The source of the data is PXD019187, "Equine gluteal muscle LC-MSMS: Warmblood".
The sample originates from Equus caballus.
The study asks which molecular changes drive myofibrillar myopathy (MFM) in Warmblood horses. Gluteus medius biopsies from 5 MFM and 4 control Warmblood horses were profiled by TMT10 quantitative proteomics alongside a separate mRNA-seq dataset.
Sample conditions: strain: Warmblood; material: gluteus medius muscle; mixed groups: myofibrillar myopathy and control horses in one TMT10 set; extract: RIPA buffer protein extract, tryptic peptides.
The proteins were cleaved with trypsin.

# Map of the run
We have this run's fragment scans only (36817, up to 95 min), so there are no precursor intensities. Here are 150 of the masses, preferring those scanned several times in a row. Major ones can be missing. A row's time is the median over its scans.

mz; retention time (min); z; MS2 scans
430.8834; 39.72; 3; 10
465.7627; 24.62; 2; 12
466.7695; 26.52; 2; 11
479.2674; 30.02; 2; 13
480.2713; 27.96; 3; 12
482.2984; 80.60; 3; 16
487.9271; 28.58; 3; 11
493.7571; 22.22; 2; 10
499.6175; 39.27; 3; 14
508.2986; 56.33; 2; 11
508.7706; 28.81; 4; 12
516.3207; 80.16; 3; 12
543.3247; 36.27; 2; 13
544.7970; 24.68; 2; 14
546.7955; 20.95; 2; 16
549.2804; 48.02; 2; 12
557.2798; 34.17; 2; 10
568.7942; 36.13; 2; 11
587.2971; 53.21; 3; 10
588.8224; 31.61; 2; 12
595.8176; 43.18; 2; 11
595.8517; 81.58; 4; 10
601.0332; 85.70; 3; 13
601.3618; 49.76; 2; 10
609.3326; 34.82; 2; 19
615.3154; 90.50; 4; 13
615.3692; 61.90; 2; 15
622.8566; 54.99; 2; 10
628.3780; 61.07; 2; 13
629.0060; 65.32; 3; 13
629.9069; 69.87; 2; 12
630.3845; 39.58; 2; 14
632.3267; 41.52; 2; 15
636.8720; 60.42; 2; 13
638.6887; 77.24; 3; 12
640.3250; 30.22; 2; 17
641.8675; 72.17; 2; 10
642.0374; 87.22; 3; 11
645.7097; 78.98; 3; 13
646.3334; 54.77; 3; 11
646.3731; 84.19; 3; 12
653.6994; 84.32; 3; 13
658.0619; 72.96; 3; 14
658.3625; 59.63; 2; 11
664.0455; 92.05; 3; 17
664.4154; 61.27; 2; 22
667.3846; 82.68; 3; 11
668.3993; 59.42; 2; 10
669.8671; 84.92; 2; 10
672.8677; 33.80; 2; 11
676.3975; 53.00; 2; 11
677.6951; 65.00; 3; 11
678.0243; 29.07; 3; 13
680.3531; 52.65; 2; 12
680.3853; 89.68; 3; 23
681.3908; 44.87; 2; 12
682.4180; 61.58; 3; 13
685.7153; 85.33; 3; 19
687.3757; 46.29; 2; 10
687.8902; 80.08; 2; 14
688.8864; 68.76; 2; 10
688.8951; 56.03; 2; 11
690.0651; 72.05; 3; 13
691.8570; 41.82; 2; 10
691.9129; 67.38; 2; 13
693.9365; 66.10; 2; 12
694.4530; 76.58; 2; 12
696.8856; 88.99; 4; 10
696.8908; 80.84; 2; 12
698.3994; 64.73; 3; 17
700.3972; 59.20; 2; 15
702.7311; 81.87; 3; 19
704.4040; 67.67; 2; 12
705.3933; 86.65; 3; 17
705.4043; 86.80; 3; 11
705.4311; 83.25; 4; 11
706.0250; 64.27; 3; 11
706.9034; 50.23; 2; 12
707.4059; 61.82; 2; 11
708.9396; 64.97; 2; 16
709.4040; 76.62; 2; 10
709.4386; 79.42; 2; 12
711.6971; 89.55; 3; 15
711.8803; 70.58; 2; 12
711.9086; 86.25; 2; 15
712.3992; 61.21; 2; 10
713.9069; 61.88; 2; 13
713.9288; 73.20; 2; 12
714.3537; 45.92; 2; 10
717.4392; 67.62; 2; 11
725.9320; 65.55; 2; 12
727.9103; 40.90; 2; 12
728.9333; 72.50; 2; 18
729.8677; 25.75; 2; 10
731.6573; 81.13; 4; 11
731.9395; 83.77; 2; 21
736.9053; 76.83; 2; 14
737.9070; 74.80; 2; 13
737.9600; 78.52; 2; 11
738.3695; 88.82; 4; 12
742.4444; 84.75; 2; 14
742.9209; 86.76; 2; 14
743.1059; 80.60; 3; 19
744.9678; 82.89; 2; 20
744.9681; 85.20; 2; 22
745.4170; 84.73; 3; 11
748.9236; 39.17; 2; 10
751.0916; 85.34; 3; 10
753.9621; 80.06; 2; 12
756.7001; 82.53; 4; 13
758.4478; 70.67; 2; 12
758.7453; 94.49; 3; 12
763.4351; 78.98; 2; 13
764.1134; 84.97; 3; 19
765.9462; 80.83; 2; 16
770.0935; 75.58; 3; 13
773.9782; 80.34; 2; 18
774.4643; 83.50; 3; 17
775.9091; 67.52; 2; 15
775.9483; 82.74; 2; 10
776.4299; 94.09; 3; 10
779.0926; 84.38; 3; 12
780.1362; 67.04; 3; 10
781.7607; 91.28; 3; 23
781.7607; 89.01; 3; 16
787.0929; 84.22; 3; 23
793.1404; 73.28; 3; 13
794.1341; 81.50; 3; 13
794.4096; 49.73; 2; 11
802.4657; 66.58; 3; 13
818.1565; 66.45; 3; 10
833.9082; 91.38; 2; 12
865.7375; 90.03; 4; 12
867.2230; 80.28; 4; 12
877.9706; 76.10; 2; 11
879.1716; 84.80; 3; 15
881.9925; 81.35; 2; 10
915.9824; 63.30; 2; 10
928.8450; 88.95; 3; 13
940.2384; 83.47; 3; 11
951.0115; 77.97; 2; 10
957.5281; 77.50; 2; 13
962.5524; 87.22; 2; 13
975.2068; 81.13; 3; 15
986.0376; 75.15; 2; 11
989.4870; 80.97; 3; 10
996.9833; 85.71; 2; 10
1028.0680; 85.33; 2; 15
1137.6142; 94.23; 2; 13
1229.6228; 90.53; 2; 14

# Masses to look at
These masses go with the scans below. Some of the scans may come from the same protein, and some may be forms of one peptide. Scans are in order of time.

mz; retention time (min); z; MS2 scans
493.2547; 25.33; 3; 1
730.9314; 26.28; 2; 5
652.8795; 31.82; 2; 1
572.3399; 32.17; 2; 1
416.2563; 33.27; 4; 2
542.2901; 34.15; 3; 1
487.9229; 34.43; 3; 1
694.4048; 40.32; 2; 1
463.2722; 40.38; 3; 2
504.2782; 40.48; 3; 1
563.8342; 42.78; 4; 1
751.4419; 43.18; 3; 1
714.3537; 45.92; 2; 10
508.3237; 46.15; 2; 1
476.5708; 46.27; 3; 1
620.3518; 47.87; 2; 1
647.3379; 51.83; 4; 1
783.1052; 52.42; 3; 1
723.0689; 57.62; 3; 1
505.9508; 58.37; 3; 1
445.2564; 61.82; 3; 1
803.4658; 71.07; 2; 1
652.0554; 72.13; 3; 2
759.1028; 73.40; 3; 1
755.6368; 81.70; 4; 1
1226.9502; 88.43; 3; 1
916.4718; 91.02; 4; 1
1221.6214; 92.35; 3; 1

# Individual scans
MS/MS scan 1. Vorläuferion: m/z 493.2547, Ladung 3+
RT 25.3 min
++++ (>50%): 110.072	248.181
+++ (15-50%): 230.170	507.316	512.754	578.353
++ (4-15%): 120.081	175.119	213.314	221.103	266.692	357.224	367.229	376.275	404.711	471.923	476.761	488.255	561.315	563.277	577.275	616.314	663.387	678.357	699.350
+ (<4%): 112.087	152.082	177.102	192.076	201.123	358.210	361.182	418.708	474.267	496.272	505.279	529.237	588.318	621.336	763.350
Candidate peptides:
- [TMT6plex]-EEQM[Oxidation]HAMK[TMT6plex] 99%
Protein: Kinectin 1 (KTN1, F6X680)
Peak labels: 110.07 (imm. H); 230.17 (tag ion); 358.21 (y4++); 376.28 (y1+); 471.92 (p-CH4SO+++); 488.26 (b2+); 507.32 (y2+); 578.35 (y3+); 588.32 (a3+); 616.31 (b3+); 699.35 (b4-CH4SO+); 763.35 (b4+)

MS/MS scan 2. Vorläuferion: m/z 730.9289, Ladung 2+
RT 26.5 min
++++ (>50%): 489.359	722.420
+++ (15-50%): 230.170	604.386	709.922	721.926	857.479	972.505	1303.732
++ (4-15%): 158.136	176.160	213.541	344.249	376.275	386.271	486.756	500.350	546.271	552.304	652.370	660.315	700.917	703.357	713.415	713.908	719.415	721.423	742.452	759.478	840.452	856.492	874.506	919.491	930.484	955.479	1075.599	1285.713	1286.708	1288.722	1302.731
Candidate peptides:
- [TMT6plex]-RRAEDDLK[TMT6plex] 99%
Protein: Troponin T, fast skeletal muscle (A0A9L0RRA7)
Peak labels: 230.17 (tag ion); 376.28 (y1+); 386.27 (b1+); 486.76 (b6++); 489.36 (y2+); 604.39 (y3+); 719.42 (y4+); 721.93 (p-H2O++); 722.42 (p-NH3++); 742.45 (b4+); 840.45 (b5-NH3+); 857.48 (b5+); 919.49 (y6+); 955.48 (b6-NH3+); 972.51 (b6+); 1075.60 (y7+)

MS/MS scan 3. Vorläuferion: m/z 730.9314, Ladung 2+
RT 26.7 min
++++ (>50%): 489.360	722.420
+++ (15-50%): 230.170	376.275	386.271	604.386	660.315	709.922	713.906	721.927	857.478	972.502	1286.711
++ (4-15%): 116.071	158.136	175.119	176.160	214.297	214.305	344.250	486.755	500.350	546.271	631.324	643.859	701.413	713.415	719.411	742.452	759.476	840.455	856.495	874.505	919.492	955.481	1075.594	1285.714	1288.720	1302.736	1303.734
The same precursor as scan 2 and at about the same time. The peaks in common include scan 2's b6+, b6++, y1+, y2+, y3+, y4+, y6+ and y7+.
Candidate peptides:
- [TMT6plex]-RRAEDDLK[TMT6plex] 99%
Protein: Troponin T, fast skeletal muscle (A0A9L0RRA7)
Peak labels: 230.17 (tag ion); 376.28 (y1+); 386.27 (b1+); 486.76 (b6++); 489.36 (y2+); 604.39 (y3+); 719.41 (y4+); 721.93 (p-H2O++); 722.42 (p-NH3++); 742.45 (b4+); 840.46 (b5-NH3+); 857.48 (b5+); 919.49 (y6+); 955.48 (b6-NH3+); 972.50 (b6+); 1075.59 (y7+)

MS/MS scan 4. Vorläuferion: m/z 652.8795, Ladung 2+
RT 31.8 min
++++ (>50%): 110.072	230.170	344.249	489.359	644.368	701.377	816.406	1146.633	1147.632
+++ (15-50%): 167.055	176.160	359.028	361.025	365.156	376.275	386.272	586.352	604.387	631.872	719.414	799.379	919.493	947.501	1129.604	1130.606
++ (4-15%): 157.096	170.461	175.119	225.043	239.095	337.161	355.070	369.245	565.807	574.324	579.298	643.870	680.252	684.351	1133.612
Relative to scan 2, the neutral mass is about 156.10 Da lighter. The peaks in common include that scan's b1+, y1+, y2+, y3+, y4+ and y6+. Moved by the same mass: that scan's b4+ to 586.35 (b3+ here), b5+ to 701.38 (b4+ here), b6+ to 816.41 (b5+ here).
Candidate peptides:
- [TMT6plex]-RAEDDLK[TMT6plex] 99%
Protein: Troponin T, fast skeletal muscle (A0A9L0RRA7)
Peak labels: 230.17 (tag ion); 376.28 (y1+); 386.27 (b1+); 489.36 (y2+); 586.35 (b3+); 604.39 (y3+); 644.37 (p-NH3++); 684.35 (b4-NH3+); 701.38 (b4+); 719.41 (y4+); 799.38 (b5-NH3+); 816.41 (b5+); 919.49 (y6+)

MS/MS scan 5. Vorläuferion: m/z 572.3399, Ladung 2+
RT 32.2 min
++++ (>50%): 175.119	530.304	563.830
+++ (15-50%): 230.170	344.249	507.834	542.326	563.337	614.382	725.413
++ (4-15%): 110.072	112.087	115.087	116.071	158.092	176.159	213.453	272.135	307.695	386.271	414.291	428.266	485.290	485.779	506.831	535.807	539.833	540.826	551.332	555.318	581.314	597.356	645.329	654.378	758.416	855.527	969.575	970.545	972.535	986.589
Candidate peptides:
- [TMT6plex]-RLDGALNR 60%
- [TMT6plex]-RIDQLNR 25%
- [TMT6plex]-RLDGAINR 15%
Protein: Phosphorylase b kinase regulatory subunit (PHKA1, A0A3Q2IC82), if the peptide is right
Peak labels for the leading candidate: 112.09 (imm. R-NH3); 158.09 (y1-NH3+); 175.12 (y1+); 230.17 (tag ion); 272.14 (y2-NH3+); 386.27 (b1+); 428.27 (b6++); 485.29 (b7++); 530.30 (y5+); 563.34 (p-H2O++); 563.83 (p-NH3++); 597.36 (b3-NH3+); 614.38 (b3+); 645.33 (y6+); 654.38 (b4-NH3+); 725.41 (b5-NH3+); 758.42 (y7+); 855.53 (b6+); 969.58 (b7+)

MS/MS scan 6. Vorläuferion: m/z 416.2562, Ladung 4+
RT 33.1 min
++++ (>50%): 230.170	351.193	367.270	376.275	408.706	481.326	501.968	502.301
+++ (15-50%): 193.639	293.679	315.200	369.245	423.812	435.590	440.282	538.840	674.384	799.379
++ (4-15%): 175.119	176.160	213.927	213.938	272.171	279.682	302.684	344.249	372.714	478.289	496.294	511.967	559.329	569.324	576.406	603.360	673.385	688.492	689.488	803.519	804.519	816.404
Candidate peptides:
- [TMT6plex]-RAEDDLK[TMT6plex]K[TMT6plex] 99%
Protein: Troponin T, fast skeletal muscle (A0A9L0RRA7)
Peak labels: 193.64 (b1++); 230.17 (tag ion); 293.68 (b3++); 351.19 (b4++); 367.27 (y2++); 376.28 (y1+); 408.71 (b5++); 423.81 (y3++); 440.28 (b2-NH3+); 481.33 (y4++); 538.84 (y5++); 569.32 (b3-NH3+); 603.36 (y6++); 799.38 (b5-NH3+); 816.40 (b5+)

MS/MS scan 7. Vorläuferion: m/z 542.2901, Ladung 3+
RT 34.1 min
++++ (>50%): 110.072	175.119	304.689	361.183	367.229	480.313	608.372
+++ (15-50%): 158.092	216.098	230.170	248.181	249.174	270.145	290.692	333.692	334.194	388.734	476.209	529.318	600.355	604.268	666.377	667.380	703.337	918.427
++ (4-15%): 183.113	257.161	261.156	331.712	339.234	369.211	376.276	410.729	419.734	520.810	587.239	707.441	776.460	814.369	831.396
Candidate peptides:
- [TMT6plex]-HLQVSQVQDGER 99%
Protein: Xin actin binding repeat containing 1 (XIRP1, A0A9L0S527)
Peak labels: 110.07 (imm. H); 158.09 (y1-NH3+); 175.12 (y1+); 216.10 (internal-SQ); 230.17 (tag ion); 304.69 (b3++); 339.23 (a1+); 361.18 (y3+); 367.23 (b1+); 388.73 (b5-H2O++); 476.21 (y4+); 480.31 (b2+); 587.24 (y5-NH3+); 604.27 (y5+); 608.37 (b3+); 703.34 (y6+); 707.44 (b4+); 776.46 (b5-H2O+); 814.37 (y7-NH3+); 831.40 (y7+); 918.43 (y8+)

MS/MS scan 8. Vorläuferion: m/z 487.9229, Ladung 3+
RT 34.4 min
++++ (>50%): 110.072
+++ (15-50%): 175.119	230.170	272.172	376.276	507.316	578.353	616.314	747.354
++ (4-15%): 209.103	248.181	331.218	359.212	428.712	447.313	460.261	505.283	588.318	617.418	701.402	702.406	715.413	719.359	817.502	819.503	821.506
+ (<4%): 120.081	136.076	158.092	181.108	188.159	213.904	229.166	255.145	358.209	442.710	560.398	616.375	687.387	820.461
Against scan 1, the neutral mass is about 16.00 Da lighter. The peaks in common include scan 1's b3+, y1+, y2+, y3+ and y4++. Shifted by that mass: scan 1's b4+ to 747.35.
Candidate peptides:
- [TMT6plex]-EEQMHAMK[TMT6plex] 99%
Protein: Kinectin 1 (KTN1, F6X680)
Peak labels: 110.07 (imm. H); 181.11 (internal-HA-CO); 209.10 (internal-HA); 230.17 (tag ion); 331.22 (a1+); 358.21 (y4++); 359.21 (b1+); 376.28 (y1+); 442.71 (b5++); 460.26 (a2+); 507.32 (y2+); 578.35 (y3+); 588.32 (a3+); 616.31 (b3+); 715.41 (y4+); 719.36 (a4+); 747.35 (b4+)

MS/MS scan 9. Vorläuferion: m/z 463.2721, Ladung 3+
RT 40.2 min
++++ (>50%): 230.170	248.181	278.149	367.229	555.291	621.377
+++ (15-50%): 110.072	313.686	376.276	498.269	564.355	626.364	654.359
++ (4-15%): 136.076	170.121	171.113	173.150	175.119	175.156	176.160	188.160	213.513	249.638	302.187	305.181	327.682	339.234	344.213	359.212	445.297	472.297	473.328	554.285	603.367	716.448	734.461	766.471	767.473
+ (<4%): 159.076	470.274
Candidate peptides:
- [TMT6plex]-HMGVLGTSK[TMT6plex] 99%
Protein: Phosphorylase b kinase regulatory subunit (PHKA1, A0A3Q2IC82)
Peak labels: 110.07 (imm. H); 159.08 (internal-GT); 171.11 (internal-LG); 230.17 (tag ion); 249.64 (b2++); 278.15 (b3++); 302.19 (y4-H2O++); 327.68 (b4++); 339.23 (a1+); 367.23 (b1+); 376.28 (y1+); 445.30 (y2-H2O+); 470.27 (a2+); 498.27 (b2+); 555.29 (b3+); 564.36 (y3+); 603.37 (y4-H2O+); 621.38 (y4+); 626.36 (a4+); 654.36 (b4+); 716.45 (y5-H2O+); 734.46 (y5+)

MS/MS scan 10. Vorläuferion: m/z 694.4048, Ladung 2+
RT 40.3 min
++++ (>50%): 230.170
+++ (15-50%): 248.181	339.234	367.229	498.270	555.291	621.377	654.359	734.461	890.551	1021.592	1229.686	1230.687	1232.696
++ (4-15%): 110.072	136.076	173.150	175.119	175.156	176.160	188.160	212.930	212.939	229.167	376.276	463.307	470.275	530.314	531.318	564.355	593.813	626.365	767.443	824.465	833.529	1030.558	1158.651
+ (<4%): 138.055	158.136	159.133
Same neutral mass as scan 9, in a different charge state and at about the same time. Recurring here: that scan's b1+, b2+, b3+, b4+, y1+, y3+, y4+ and y5+.
Candidate peptides:
- [TMT6plex]-HMGVLGTSK[TMT6plex] 99%
Protein: Phosphorylase b kinase regulatory subunit (PHKA1, A0A3Q2IC82)
Peak labels: 110.07 (imm. H); 230.17 (tag ion); 339.23 (a1+); 367.23 (b1+); 376.28 (y1+); 463.31 (y2+); 470.28 (a2+); 498.27 (b2+); 555.29 (b3+); 564.36 (y3+); 621.38 (y4+); 626.37 (a4+); 654.36 (b4+); 734.46 (y5+); 767.44 (b5+); 824.47 (b6+); 833.53 (y6+); 890.55 (y7+); 1021.59 (y8+)

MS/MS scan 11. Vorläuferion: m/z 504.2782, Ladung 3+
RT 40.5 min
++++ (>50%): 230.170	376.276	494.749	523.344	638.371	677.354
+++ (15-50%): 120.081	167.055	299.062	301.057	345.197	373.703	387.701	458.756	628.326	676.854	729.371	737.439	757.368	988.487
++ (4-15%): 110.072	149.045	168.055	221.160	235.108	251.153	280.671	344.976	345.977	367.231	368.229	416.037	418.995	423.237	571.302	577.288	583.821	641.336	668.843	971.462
Candidate peptides:
- [TMT6plex]-DRSGEVDFK[TMT6plex] 99%
Protein: Phosphorylase b kinase regulatory subunit (PHKA1, A0A3Q2IC82)
Peak labels: 120.08 (imm. F); 230.17 (tag ion); 251.15 (b2++); 345.20 (b1+); 376.28 (y1+); 387.70 (b5++); 494.75 (b7++); 523.34 (y2+); 571.30 (b3-NH3+); 583.82 (y8++); 628.33 (b4-NH3+); 638.37 (y3+); 737.44 (y4+); 757.37 (b5-NH3+); 971.46 (b7-NH3+); 988.49 (b7+)

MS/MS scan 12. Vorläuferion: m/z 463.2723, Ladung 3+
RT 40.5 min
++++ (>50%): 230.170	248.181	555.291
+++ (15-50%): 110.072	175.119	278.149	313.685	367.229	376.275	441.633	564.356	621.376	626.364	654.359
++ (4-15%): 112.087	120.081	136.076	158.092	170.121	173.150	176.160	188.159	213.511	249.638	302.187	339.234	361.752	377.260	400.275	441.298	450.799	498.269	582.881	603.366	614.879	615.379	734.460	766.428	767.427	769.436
Same neutral mass as scan 10, in a different charge state and at about the same time. Shared peaks include that scan's b1+, b2+, b3+, b4+, y1+, y3+, y4+ and y5+.
Candidate peptides:
- [TMT6plex]-HMGVLGTSK[TMT6plex] 99%
Protein: Phosphorylase b kinase regulatory subunit (PHKA1, A0A3Q2IC82)
Peak labels: 110.07 (imm. H); 230.17 (tag ion); 249.64 (b2++); 278.15 (b3++); 302.19 (y4-H2O++); 339.23 (a1+); 367.23 (b1+); 376.28 (y1+); 498.27 (b2+); 555.29 (b3+); 564.36 (y3+); 603.37 (y4-H2O+); 621.38 (y4+); 626.36 (a4+); 654.36 (b4+); 734.46 (y5+)

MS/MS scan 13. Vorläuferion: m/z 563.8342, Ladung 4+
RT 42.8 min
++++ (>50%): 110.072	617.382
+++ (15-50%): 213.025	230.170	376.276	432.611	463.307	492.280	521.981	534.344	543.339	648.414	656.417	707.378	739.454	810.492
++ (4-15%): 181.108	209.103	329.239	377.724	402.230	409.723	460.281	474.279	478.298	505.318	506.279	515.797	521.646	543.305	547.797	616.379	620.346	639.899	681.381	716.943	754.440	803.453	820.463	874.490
Candidate peptides:
- [TMT6plex]-RK[TMT6plex]PLNIDHLSDEK[TMT6plex] 99%
Protein: Troponin T, fast skeletal muscle (A0A9L0RRA7)
Peak labels: 110.07 (imm. H); 230.17 (tag ion); 376.28 (y1+); 432.61 (b7+++); 478.30 (b8+++); 505.32 (y2+); 620.35 (y3+); 639.90 (b7-NH3++); 648.41 (b7++); 707.38 (y4+); 716.94 (b8++); 820.46 (y5+)
Likely co-fragmented peptide: [TMT6plex]-VVDLM[Oxidation]AHM[Oxidation]ASK[TMT6plex], 3+, precursor 564.64. Ions: 463.31 (y2+); 534.34 (y3+); 543.34 (b3+); 656.42 (b4+); 681.38 (y4+); 803.45 (b5+); 874.49 (b6+)

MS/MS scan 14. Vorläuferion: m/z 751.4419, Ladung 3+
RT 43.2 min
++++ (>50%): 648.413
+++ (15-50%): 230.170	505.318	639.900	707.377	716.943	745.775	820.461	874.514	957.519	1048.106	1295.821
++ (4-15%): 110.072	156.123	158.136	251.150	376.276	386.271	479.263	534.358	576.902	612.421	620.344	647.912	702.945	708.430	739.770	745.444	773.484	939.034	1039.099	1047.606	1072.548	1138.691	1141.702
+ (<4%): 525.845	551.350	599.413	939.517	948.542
The same neutral mass as scan 13, at another charge and at about the same time. Shared peaks include that scan's b7++, b8++, y1+, y2+, y3+, y4+ and y5+.
Candidate peptides:
- [TMT6plex]-RK[TMT6plex]PLNIDHLSDEK[TMT6plex] 99%
Protein: Troponin T, fast skeletal muscle (A0A9L0RRA7)
Peak labels: 110.07 (imm. H); 230.17 (tag ion); 251.15 (internal-HL); 376.28 (y1+); 386.27 (b1+); 479.26 (y6++); 505.32 (y2+); 525.85 (b5-NH3++); 534.36 (b5++); 620.34 (y3+); 639.90 (b7-NH3++); 648.41 (b7++); 707.38 (y4+); 708.43 (b8-NH3++); 716.94 (b8++); 745.44 (p-H2O+++); 745.78 (p-NH3+++); 773.48 (b9++); 820.46 (y5+); 874.51 (b11++); 939.03 (b12++); 939.52 (y6-H2O+); 957.52 (y6+); 1072.55 (y7+); 1295.82 (b7+)

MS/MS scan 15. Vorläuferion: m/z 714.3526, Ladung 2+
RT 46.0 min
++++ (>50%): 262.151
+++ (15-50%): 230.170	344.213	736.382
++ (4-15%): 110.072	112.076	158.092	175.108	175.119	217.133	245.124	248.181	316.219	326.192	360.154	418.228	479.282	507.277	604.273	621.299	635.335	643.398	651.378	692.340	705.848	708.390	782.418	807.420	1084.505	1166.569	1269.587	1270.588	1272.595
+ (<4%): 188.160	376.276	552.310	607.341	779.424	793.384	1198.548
Candidate peptides:
- [Acetyl]-MYRAAGFGNRSR 75%
- [TMT6plex]-DIM[Oxidation]STESMIR 10%
Protein: Transmembrane protease serine (TMPRSS11A, F6X058), if the peptide is right
Peak labels for the leading candidate: 158.09 (y1-NH3+); 175.12 (y1+); 245.12 (y2-NH3+); 262.15 (y2+); 692.34 (b6+); 705.85 (p-NH3++); 736.38 (y6+); 793.38 (y7+); 1166.57 (b10+)

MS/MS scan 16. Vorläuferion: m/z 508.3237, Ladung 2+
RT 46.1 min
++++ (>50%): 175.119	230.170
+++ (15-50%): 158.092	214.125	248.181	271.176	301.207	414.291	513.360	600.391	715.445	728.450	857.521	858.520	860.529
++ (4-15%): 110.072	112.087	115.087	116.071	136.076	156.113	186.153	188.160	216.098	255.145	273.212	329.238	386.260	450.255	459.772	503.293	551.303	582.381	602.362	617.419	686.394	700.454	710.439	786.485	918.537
Candidate peptides:
- [TMT6plex]-ALVSQLR 99%
Protein: Phosphorylase b kinase regulatory subunit (PHKA1, A0A3Q2IC82)
Peak labels: 112.09 (imm. R-NH3); 158.09 (y1-NH3+); 175.12 (y1+); 216.10 (internal-SQ); 230.17 (tag ion); 271.18 (y2-NH3+); 273.21 (a1+); 301.21 (b1+); 414.29 (b2+); 503.29 (y4+); 513.36 (b3+); 582.38 (b4-H2O+); 600.39 (b4+); 602.36 (y5+); 700.45 (a5+); 710.44 (b5-H2O+); 715.45 (y6+); 728.45 (b5+)

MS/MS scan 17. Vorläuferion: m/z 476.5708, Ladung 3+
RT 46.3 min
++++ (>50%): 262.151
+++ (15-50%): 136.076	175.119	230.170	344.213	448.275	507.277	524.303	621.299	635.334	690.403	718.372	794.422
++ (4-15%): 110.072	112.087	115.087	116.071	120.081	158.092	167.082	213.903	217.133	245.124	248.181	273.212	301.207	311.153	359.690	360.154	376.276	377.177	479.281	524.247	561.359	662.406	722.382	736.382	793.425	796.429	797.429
Candidate peptides:
- [Acetyl]-MYRAAGFGNRSR 85%
Protein: Transmembrane protease serine (TMPRSS11A, F6X058)
Peak labels: 112.09 (imm. R-NH3); 120.08 (imm. F); 136.08 (imm. Y); 158.09 (y1-NH3+); 175.12 (y1+); 245.12 (y2-NH3+); 262.15 (y2+); 359.69 (y6-H2O++); 718.37 (y6-H2O+); 736.38 (y6+); 793.43 (y7+)

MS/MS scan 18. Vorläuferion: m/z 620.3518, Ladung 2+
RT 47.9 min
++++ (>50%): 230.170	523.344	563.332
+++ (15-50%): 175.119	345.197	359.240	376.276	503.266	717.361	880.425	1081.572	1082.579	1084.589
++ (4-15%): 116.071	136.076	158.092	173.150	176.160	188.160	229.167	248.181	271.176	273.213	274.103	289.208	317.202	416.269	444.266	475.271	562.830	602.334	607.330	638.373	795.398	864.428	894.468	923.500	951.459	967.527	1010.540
Against scan 11, the neutral mass is about 271.12 Da lighter. Shared peaks include scan 11's y1+, y2+ and y3+. Moved by the same mass: that scan's b7+ to 717.36 (b5+ here).
Candidate peptides:
- [TMT6plex]-SGEVDFK[TMT6plex] 99%
Protein: Phosphorylase b kinase regulatory subunit (PHKA1, A0A3Q2IC82)
Peak labels: 230.17 (tag ion); 289.21 (a1+); 317.20 (b1+); 376.28 (y1+); 475.27 (a3+); 503.27 (b3+); 523.34 (y2+); 602.33 (b4+); 638.37 (y3+); 717.36 (b5+); 864.43 (b6+); 923.50 (y6+)
Likely co-fragmented peptide: [TMT6plex]-DVYTGDALR, 2+, precursor 619.83. Ions: 175.12 (y1+); 359.24 (y3+); 444.27 (b2+); 607.33 (b3+); 795.40 (y7+); 880.43 (b6+); 894.47 (y8+); 951.46 (b7+)

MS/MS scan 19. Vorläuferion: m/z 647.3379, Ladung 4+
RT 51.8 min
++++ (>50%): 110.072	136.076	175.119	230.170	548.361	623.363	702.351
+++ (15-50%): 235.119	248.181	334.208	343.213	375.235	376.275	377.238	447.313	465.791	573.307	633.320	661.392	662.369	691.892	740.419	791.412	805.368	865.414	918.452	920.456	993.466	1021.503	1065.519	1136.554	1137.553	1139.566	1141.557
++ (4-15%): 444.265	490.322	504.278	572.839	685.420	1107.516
Candidate peptides:
- [TMT6plex]-VDEEYQNPHTVDRIPMGK[TMT6plex] 99%
Protein: Phosphorylase b kinase regulatory subunit (PHKA1, A0A3Q2IC82)
Peak labels: 110.07 (imm. H); 136.08 (imm. Y); 230.17 (tag ion); 235.12 (internal-PH); 376.28 (y1+); 444.27 (b2+); 465.79 (y6++); 572.84 (y8++); 573.31 (b3+); 623.36 (y9++); 661.39 (y4+); 691.89 (y10++); 702.35 (b4+); 740.42 (y11++); 865.41 (b5+); 993.47 (b6+); 1107.52 (b7+)
Likely co-fragmented peptide: [TMT6plex]-FLGDEETVR, 2+, precursor 647.84. Ions: 175.12 (y1+); 375.24 (y3+); 490.32 (b2+); 504.28 (y4+); 633.32 (y5+); 662.37 (b4+); 791.41 (b5+); 805.37 (y7+); 918.45 (y8+); 920.46 (b6+); 1021.50 (b7+)

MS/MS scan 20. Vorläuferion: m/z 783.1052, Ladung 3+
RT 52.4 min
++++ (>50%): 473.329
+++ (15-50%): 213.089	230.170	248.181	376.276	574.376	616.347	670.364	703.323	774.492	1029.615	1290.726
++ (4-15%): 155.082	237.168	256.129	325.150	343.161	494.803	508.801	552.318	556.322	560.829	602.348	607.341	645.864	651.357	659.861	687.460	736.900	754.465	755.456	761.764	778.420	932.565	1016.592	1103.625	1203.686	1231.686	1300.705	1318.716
Candidate peptides:
- [TMT6plex]-RLSISTESQSPGTSLTPK[TMT6plex] 99%
Protein: Phosphorylase b kinase regulatory subunit (PHKA1, A0A3Q2IC82)
Peak labels: 155.08 (internal-PG); 230.17 (tag ion); 237.17 (y2++); 256.13 (internal-PGT); 343.16 (internal-SPGT); 376.28 (y1+); 473.33 (y2+); 508.80 (b7++); 552.32 (b8++); 574.38 (y3+); 607.34 (b9-H2O++); 616.35 (b9++); 659.86 (b10++); 687.46 (y4+); 736.90 (b12++); 774.49 (y5+); 778.42 (b13-H2O++); 932.57 (y7+); 1016.59 (b7+); 1029.62 (y8+); 1103.63 (b8+); 1203.69 (a9+); 1231.69 (b9+); 1290.73 (a10+); 1300.71 (b10-H2O+); 1318.72 (b10+)

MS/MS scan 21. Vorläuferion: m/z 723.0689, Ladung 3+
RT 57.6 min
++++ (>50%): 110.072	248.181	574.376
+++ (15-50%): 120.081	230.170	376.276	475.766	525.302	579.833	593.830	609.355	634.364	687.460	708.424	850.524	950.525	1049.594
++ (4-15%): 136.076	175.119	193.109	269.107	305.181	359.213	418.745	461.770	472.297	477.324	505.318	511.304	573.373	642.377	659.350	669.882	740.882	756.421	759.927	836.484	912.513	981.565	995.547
Candidate peptides:
- [TMT6plex]-ELHVQNVHMYLPTK[TMT6plex] 99%
Protein: Phosphorylase b kinase regulatory subunit (PHKA1, A0A3Q2IC82)
Peak labels: 110.07 (imm. H); 136.08 (imm. Y); 230.17 (tag ion); 269.11 (internal-HM); 305.18 (b3++); 359.21 (b1+); 376.28 (y1+); 418.75 (b5++); 472.30 (b2+); 475.77 (b6++); 477.32 (y2+); 525.30 (b7++); 574.38 (y3+); 593.83 (b8++); 609.36 (b3+); 659.35 (b9++); 687.46 (y4+); 708.42 (b4+); 740.88 (b10++); 836.48 (b5+); 850.52 (y5+); 950.53 (b6+); 981.57 (y6+); 1049.59 (b7+)

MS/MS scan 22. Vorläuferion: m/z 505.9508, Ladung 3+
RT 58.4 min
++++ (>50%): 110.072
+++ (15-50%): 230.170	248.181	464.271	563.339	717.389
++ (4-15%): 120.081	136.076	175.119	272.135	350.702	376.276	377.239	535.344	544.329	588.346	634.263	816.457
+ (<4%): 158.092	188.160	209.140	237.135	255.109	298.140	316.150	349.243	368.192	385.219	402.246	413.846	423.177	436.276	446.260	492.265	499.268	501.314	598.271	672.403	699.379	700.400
Candidate peptides:
- [TMT6plex]-FSVHVESVLNR 99%
Protein: Phosphorylase b kinase regulatory subunit (PHKA1, A0A3Q2IC82)
Peak labels: 110.07 (imm. H); 120.08 (imm. F); 158.09 (y1-NH3+); 175.12 (y1+); 209.14 (internal-VH-CO); 230.17 (tag ion); 237.14 (internal-VH); 272.14 (y2-NH3+); 298.14 (internal-VES-H2O); 316.15 (internal-VES); 349.24 (a1+); 350.70 (b4++); 377.24 (b1+); 385.22 (y3-NH3+); 402.25 (y3+); 436.28 (a2+); 446.26 (b2-H2O+); 464.27 (b2+); 499.27 (b7-H2O++); 501.31 (y4+); 535.34 (a3+); 563.34 (b3+); 588.35 (y5+); 672.40 (a4+); 699.38 (y6-H2O+); 700.40 (b4+); 717.39 (y6+); 816.46 (y7+)

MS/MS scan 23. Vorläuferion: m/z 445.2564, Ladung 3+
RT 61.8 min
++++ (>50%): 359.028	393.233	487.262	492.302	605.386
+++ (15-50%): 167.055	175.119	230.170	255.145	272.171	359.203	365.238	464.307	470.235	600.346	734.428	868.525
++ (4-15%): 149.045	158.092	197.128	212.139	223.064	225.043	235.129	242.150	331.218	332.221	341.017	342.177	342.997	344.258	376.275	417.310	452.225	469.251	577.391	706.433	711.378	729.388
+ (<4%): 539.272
Candidate peptides:
- [TMT6plex]-EEELIDK[TMT6plex] 35%
- [TMT6plex]-EEELLDK[TMT6plex] 35%
- [TMT6plex]-EQELTQK[TMT6plex] 5%
Protein: Vacuolar fusion protein CCZ1 homolog (F7AJ87), if the peptide is right
Peak labels for the leading candidate: 230.17 (tag ion); 331.22 (a1+); 359.20 (b1+); 376.28 (y1+); 470.24 (b2-H2O+)

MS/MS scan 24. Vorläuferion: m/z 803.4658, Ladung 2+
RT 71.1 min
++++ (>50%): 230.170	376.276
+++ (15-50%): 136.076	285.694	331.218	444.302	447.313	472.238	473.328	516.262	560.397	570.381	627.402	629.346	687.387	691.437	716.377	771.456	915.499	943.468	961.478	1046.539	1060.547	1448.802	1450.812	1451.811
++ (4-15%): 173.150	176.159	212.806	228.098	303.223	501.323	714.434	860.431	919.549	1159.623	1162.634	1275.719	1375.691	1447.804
Candidate peptides:
- [TMT6plex]-TLGADDIMLAK[TMT6plex] 99%
Protein: Phosphorylase b kinase regulatory subunit (PHKA1, A0A3Q2IC82)
Peak labels: 230.17 (tag ion); 303.22 (a1+); 331.22 (b1+); 376.28 (y1+); 444.30 (b2+); 447.31 (y2+); 473.33 (a3+); 501.32 (b3+); 560.40 (y3+); 687.39 (b5+); 691.44 (y4+); 915.50 (b7+); 919.55 (y6+); 1046.54 (b8+); 1159.62 (b9+); 1162.63 (y9+); 1275.72 (y10+)

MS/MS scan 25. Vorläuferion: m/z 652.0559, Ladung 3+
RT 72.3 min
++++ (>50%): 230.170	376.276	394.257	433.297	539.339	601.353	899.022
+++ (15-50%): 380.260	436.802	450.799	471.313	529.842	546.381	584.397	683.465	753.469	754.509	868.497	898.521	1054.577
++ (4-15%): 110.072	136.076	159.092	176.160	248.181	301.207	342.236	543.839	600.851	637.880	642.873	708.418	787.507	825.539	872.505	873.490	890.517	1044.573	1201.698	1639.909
Candidate peptides:
- [TMT6plex]-AK[TMT6plex]ELWDTLYK[TMT6plex] 99%
Protein: Troponin T, fast skeletal muscle (A0A9L0RRA7)
Peak labels: 136.08 (imm. Y); 159.09 (imm. W); 230.17 (tag ion); 301.21 (b1+); 376.28 (y1+); 394.26 (b3++); 450.80 (b4++); 539.34 (y2+); 543.84 (b5++); 601.35 (b6++); 642.87 (b7-H2O++); 708.42 (b8++); 753.47 (y4+); 787.51 (b3+); 868.50 (y5+); 1054.58 (y6+); 1201.70 (b6+)

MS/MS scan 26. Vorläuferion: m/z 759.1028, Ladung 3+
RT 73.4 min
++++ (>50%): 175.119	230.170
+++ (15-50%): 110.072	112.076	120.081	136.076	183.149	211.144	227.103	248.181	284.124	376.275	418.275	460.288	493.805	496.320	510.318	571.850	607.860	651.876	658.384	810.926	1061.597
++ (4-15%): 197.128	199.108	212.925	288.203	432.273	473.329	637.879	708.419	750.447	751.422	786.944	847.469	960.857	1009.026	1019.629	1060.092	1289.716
Candidate peptides:
- [TMT6plex]-NK[TMT6plex]GIDVETIAEVYPIR 90%
Protein: Phosphorylase b kinase regulatory subunit (PHKA1, A0A3Q2IC82)
Peak labels: 136.08 (imm. Y); 175.12 (y1+); 230.17 (tag ion); 288.20 (y2+); 493.81 (b5++); 607.86 (b7++); 658.38 (b8++); 750.45 (b10++); 847.47 (y7+); 1061.60 (y9+); 1289.72 (y11+)

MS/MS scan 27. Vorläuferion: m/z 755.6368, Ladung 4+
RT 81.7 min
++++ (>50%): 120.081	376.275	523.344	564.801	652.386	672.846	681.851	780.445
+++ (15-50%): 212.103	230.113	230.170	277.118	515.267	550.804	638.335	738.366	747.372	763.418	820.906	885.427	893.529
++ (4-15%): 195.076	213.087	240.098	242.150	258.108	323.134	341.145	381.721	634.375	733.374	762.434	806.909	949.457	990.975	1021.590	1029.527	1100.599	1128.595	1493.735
Candidate peptides:
- [TMT6plex]-RAEGANSNVFSMFEQTQIQEFK[TMT6plex] 99%
Protein: Myosin light chain 2 (MYL2, A0A3Q2HCS5)
Peak labels: 120.08 (imm. F); 212.10 (internal-QT-H2O); 230.11 (internal-QT); 230.17 (tag ion); 240.10 (internal-EQ-H2O); 242.15 (internal-QI); 258.11 (internal-EQ); 277.12 (internal-FE); 376.28 (y1+); 381.72 (y4-H2O++); 515.27 (b8++); 523.34 (y2+); 564.80 (b9++); 634.38 (y3-H2O+); 638.34 (b10++); 652.39 (y3+); 672.85 (b11-H2O++); 681.85 (b11++); 738.37 (b12-H2O++); 747.37 (b12++); 762.43 (y4-H2O+); 763.42 (y4-NH3+); 780.45 (y4+); 820.91 (b13++); 885.43 (b14++); 893.53 (y5+); 949.46 (b15++); 990.98 (b16-H2O++); 1021.59 (y6+); 1029.53 (b8+); 1100.60 (a9+); 1128.60 (b9+); 1493.74 (b12+)

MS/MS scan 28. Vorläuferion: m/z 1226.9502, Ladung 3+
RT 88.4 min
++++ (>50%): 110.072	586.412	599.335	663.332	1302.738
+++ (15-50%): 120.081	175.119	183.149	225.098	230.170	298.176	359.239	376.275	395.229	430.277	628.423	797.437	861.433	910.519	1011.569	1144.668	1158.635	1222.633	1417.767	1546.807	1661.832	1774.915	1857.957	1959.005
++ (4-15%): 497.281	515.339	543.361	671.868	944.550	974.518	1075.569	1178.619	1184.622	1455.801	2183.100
Candidate peptides:
- [TMT6plex]-M[Oxidation]TGQPTITFPISHTM[Oxidation]LDEDGTSLNSSILAALR 99%
Protein: Phosphorylase b kinase regulatory subunit (PHKA1, A0A3Q2IC82)
Peak labels: 110.07 (imm. H); 120.08 (imm. F); 175.12 (y1+); 225.10 (internal-SH); 230.17 (tag ion); 298.18 (internal-PIS); 359.24 (y3+); 430.28 (y4+); 543.36 (y5+); 599.34 (b4-CH4SO+); 663.33 (b4+); 797.44 (b6-CH4SO+); 861.43 (b6+); 910.52 (b7-CH4SO+); 944.55 (y9+); 974.52 (b7+); 1011.57 (b8-CH4SO+); 1075.57 (b8+); 1144.67 (y11+); 1158.64 (b9-CH4SO+); 1222.63 (b9+); 1302.74 (y13+); 1417.77 (y14+); 1455.80 (b12-CH4SO+); 1546.81 (y15+); 1661.83 (y16+); 1774.92 (y17+); 1857.96 (y18-CH4SO+); 1959.01 (y19-CH4SO+); 2183.10 (y21-CH4SO+)

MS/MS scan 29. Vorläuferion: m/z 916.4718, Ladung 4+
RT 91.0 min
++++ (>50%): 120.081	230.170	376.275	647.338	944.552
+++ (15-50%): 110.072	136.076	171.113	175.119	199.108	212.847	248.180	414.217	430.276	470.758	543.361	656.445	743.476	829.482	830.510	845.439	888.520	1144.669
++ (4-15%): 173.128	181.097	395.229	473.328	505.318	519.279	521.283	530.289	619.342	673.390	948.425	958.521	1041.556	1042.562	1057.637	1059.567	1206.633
Relative to scan 28, the neutral mass is about 15.97 Da lighter. The peaks in common include scan 28's y1+, y4+, y5+, y9+ and y11+.
Candidate peptides:
- [TMT6plex]-MTGQPTITFPISHTM[Oxidation]LDEDGTSLNSSILAALR 90%
Protein: Phosphorylase b kinase regulatory subunit (PHKA1, A0A3Q2IC82)
Peak labels: 110.07 (imm. H); 120.08 (imm. F); 171.11 (internal-PT-CO); 175.12 (y1+); 181.10 (internal-PT-H2O); 199.11 (internal-PT); 230.17 (tag ion); 430.28 (y4+); 519.28 (b3+); 543.36 (y5+); 619.34 (a4+); 647.34 (b4+); 656.45 (y6+); 743.48 (y7+); 830.51 (y8+); 845.44 (b6+); 944.55 (y9+); 958.52 (b7+); 1041.56 (b8-H2O+); 1042.56 (b8-H2O+ isotope); 1057.64 (y10+); 1059.57 (b8+); 1144.67 (y11+); 1206.63 (b9+)

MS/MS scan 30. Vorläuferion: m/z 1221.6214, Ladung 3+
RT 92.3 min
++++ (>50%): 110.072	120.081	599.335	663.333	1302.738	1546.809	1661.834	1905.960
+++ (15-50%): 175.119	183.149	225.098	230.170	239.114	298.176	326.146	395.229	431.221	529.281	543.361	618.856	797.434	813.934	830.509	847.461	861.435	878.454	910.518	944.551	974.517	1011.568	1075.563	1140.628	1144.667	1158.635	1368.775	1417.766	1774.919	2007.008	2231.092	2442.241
Same neutral mass as scan 29, at another charge. A modification may sit on another residue here, which would move the fragments between the two sites. Shared peaks include that scan's y1+, y5+, y8+, y9+ and y11+.
Candidate peptides:
- [TMT6plex]-M[Oxidation]TGQPTITFPISHTMLDEDGTSLNSSILAALR 99%
Protein: Phosphorylase b kinase regulatory subunit (PHKA1, A0A3Q2IC82)
Peak labels: 110.07 (imm. H); 120.08 (imm. F); 175.12 (y1+); 225.10 (internal-SH); 230.17 (tag ion); 239.11 (internal-HT); 298.18 (internal-PIS); 326.15 (internal-SHT); 543.36 (y5+); 599.34 (b4-CH4SO+); 663.33 (b4+); 797.43 (b6-CH4SO+); 830.51 (y8+); 861.44 (b6+); 910.52 (b7-CH4SO+); 944.55 (y9+); 974.52 (b7+); 1011.57 (b8-CH4SO+); 1075.56 (b8+); 1144.67 (y11+); 1158.64 (b9-CH4SO+); 1302.74 (y13+); 1368.78 (b11-CH4SO+); 1417.77 (y14+); 1546.81 (y15+); 1661.83 (y16+); 1774.92 (y17+); 1905.96 (y18+); 2007.01 (y19+); 2231.09 (y21+)

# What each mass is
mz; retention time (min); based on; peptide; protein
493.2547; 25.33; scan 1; [TMT6plex]-EEQM[Oxidation]HAMK[TMT6plex]; KTN1
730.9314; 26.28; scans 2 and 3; [TMT6plex]-RRAEDDLK[TMT6plex]; Troponin T, fast skeletal muscle (A0A9L0RRA7)
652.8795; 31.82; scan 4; [TMT6plex]-RAEDDLK[TMT6plex]; Troponin T, fast skeletal muscle (A0A9L0RRA7)
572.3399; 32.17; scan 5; [TMT6plex]-RLDGALNR (uncertain); PHKA1, if the peptide is right
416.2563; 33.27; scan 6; [TMT6plex]-RAEDDLK[TMT6plex]K[TMT6plex]; Troponin T, fast skeletal muscle (A0A9L0RRA7)
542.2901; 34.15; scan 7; [TMT6plex]-HLQVSQVQDGER; XIRP1
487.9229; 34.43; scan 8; [TMT6plex]-EEQMHAMK[TMT6plex]; KTN1
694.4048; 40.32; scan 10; [TMT6plex]-HMGVLGTSK[TMT6plex]; PHKA1
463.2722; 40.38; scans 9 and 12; [TMT6plex]-HMGVLGTSK[TMT6plex]; PHKA1
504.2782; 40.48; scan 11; [TMT6plex]-DRSGEVDFK[TMT6plex]; PHKA1
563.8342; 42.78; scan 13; [TMT6plex]-RK[TMT6plex]PLNIDHLSDEK[TMT6plex]; Troponin T, fast skeletal muscle (A0A9L0RRA7)
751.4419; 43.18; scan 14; [TMT6plex]-RK[TMT6plex]PLNIDHLSDEK[TMT6plex]; Troponin T, fast skeletal muscle (A0A9L0RRA7)
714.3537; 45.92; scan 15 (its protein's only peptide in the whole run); [Acetyl]-MYRAAGFGNRSR (uncertain); TMPRSS11A, if the peptide is right (rests on one peptide)
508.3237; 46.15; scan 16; [TMT6plex]-ALVSQLR; PHKA1
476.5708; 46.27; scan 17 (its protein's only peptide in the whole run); [Acetyl]-MYRAAGFGNRSR; TMPRSS11A (rests on one peptide)
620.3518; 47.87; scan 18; [TMT6plex]-SGEVDFK[TMT6plex]; PHKA1
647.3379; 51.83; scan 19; [TMT6plex]-VDEEYQNPHTVDRIPMGK[TMT6plex]; PHKA1
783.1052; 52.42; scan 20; [TMT6plex]-RLSISTESQSPGTSLTPK[TMT6plex]; PHKA1
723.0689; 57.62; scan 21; [TMT6plex]-ELHVQNVHMYLPTK[TMT6plex]; PHKA1
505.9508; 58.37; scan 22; [TMT6plex]-FSVHVESVLNR; PHKA1
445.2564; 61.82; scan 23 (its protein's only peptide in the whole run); [TMT6plex]-EEELIDK[TMT6plex] (only a guess); Vacuolar fusion protein CCZ1 homolog (F7AJ87), if the peptide is right (rests on one peptide)
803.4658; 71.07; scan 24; [TMT6plex]-TLGADDIMLAK[TMT6plex]; PHKA1
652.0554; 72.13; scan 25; [TMT6plex]-AK[TMT6plex]ELWDTLYK[TMT6plex]; Troponin T, fast skeletal muscle (A0A9L0RRA7)
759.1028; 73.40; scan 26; [TMT6plex]-NK[TMT6plex]GIDVETIAEVYPIR; PHKA1
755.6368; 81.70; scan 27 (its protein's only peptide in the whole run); [TMT6plex]-RAEGANSNVFSMFEQTQIQEFK[TMT6plex]; MYL2 (rests on one peptide)
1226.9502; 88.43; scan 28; [TMT6plex]-M[Oxidation]TGQPTITFPISHTM[Oxidation]LDEDGTSLNSSILAALR; PHKA1
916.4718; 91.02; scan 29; [TMT6plex]-MTGQPTITFPISHTM[Oxidation]LDEDGTSLNSSILAALR; PHKA1
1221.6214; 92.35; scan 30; [TMT6plex]-M[Oxidation]TGQPTITFPISHTMLDEDGTSLNSSILAALR; PHKA1

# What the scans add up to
- Scans 2, 3, 4, 6, 13, 14 and 25: 5 peptides of Troponin T, fast skeletal muscle (A0A9L0RRA7). These scans cover residues 291-299, 339-351 and 356-365 of its 414 residues.
- Scans 9, 10, 11, 12, 16, 18, 19, 20, 21, 22, 24, 26, 28, 29 and 30: 11 peptides of Phosphorylase b kinase regulatory subunit (PHKA1, A0A3Q2IC82). These scans cover residues 380-397, 457-472, 501-509, 556-587, 708-721, 756-771, 1016-1033, 1107-1117 and 1168-1178 of its 1223 residues. Scan 5 may belong here too.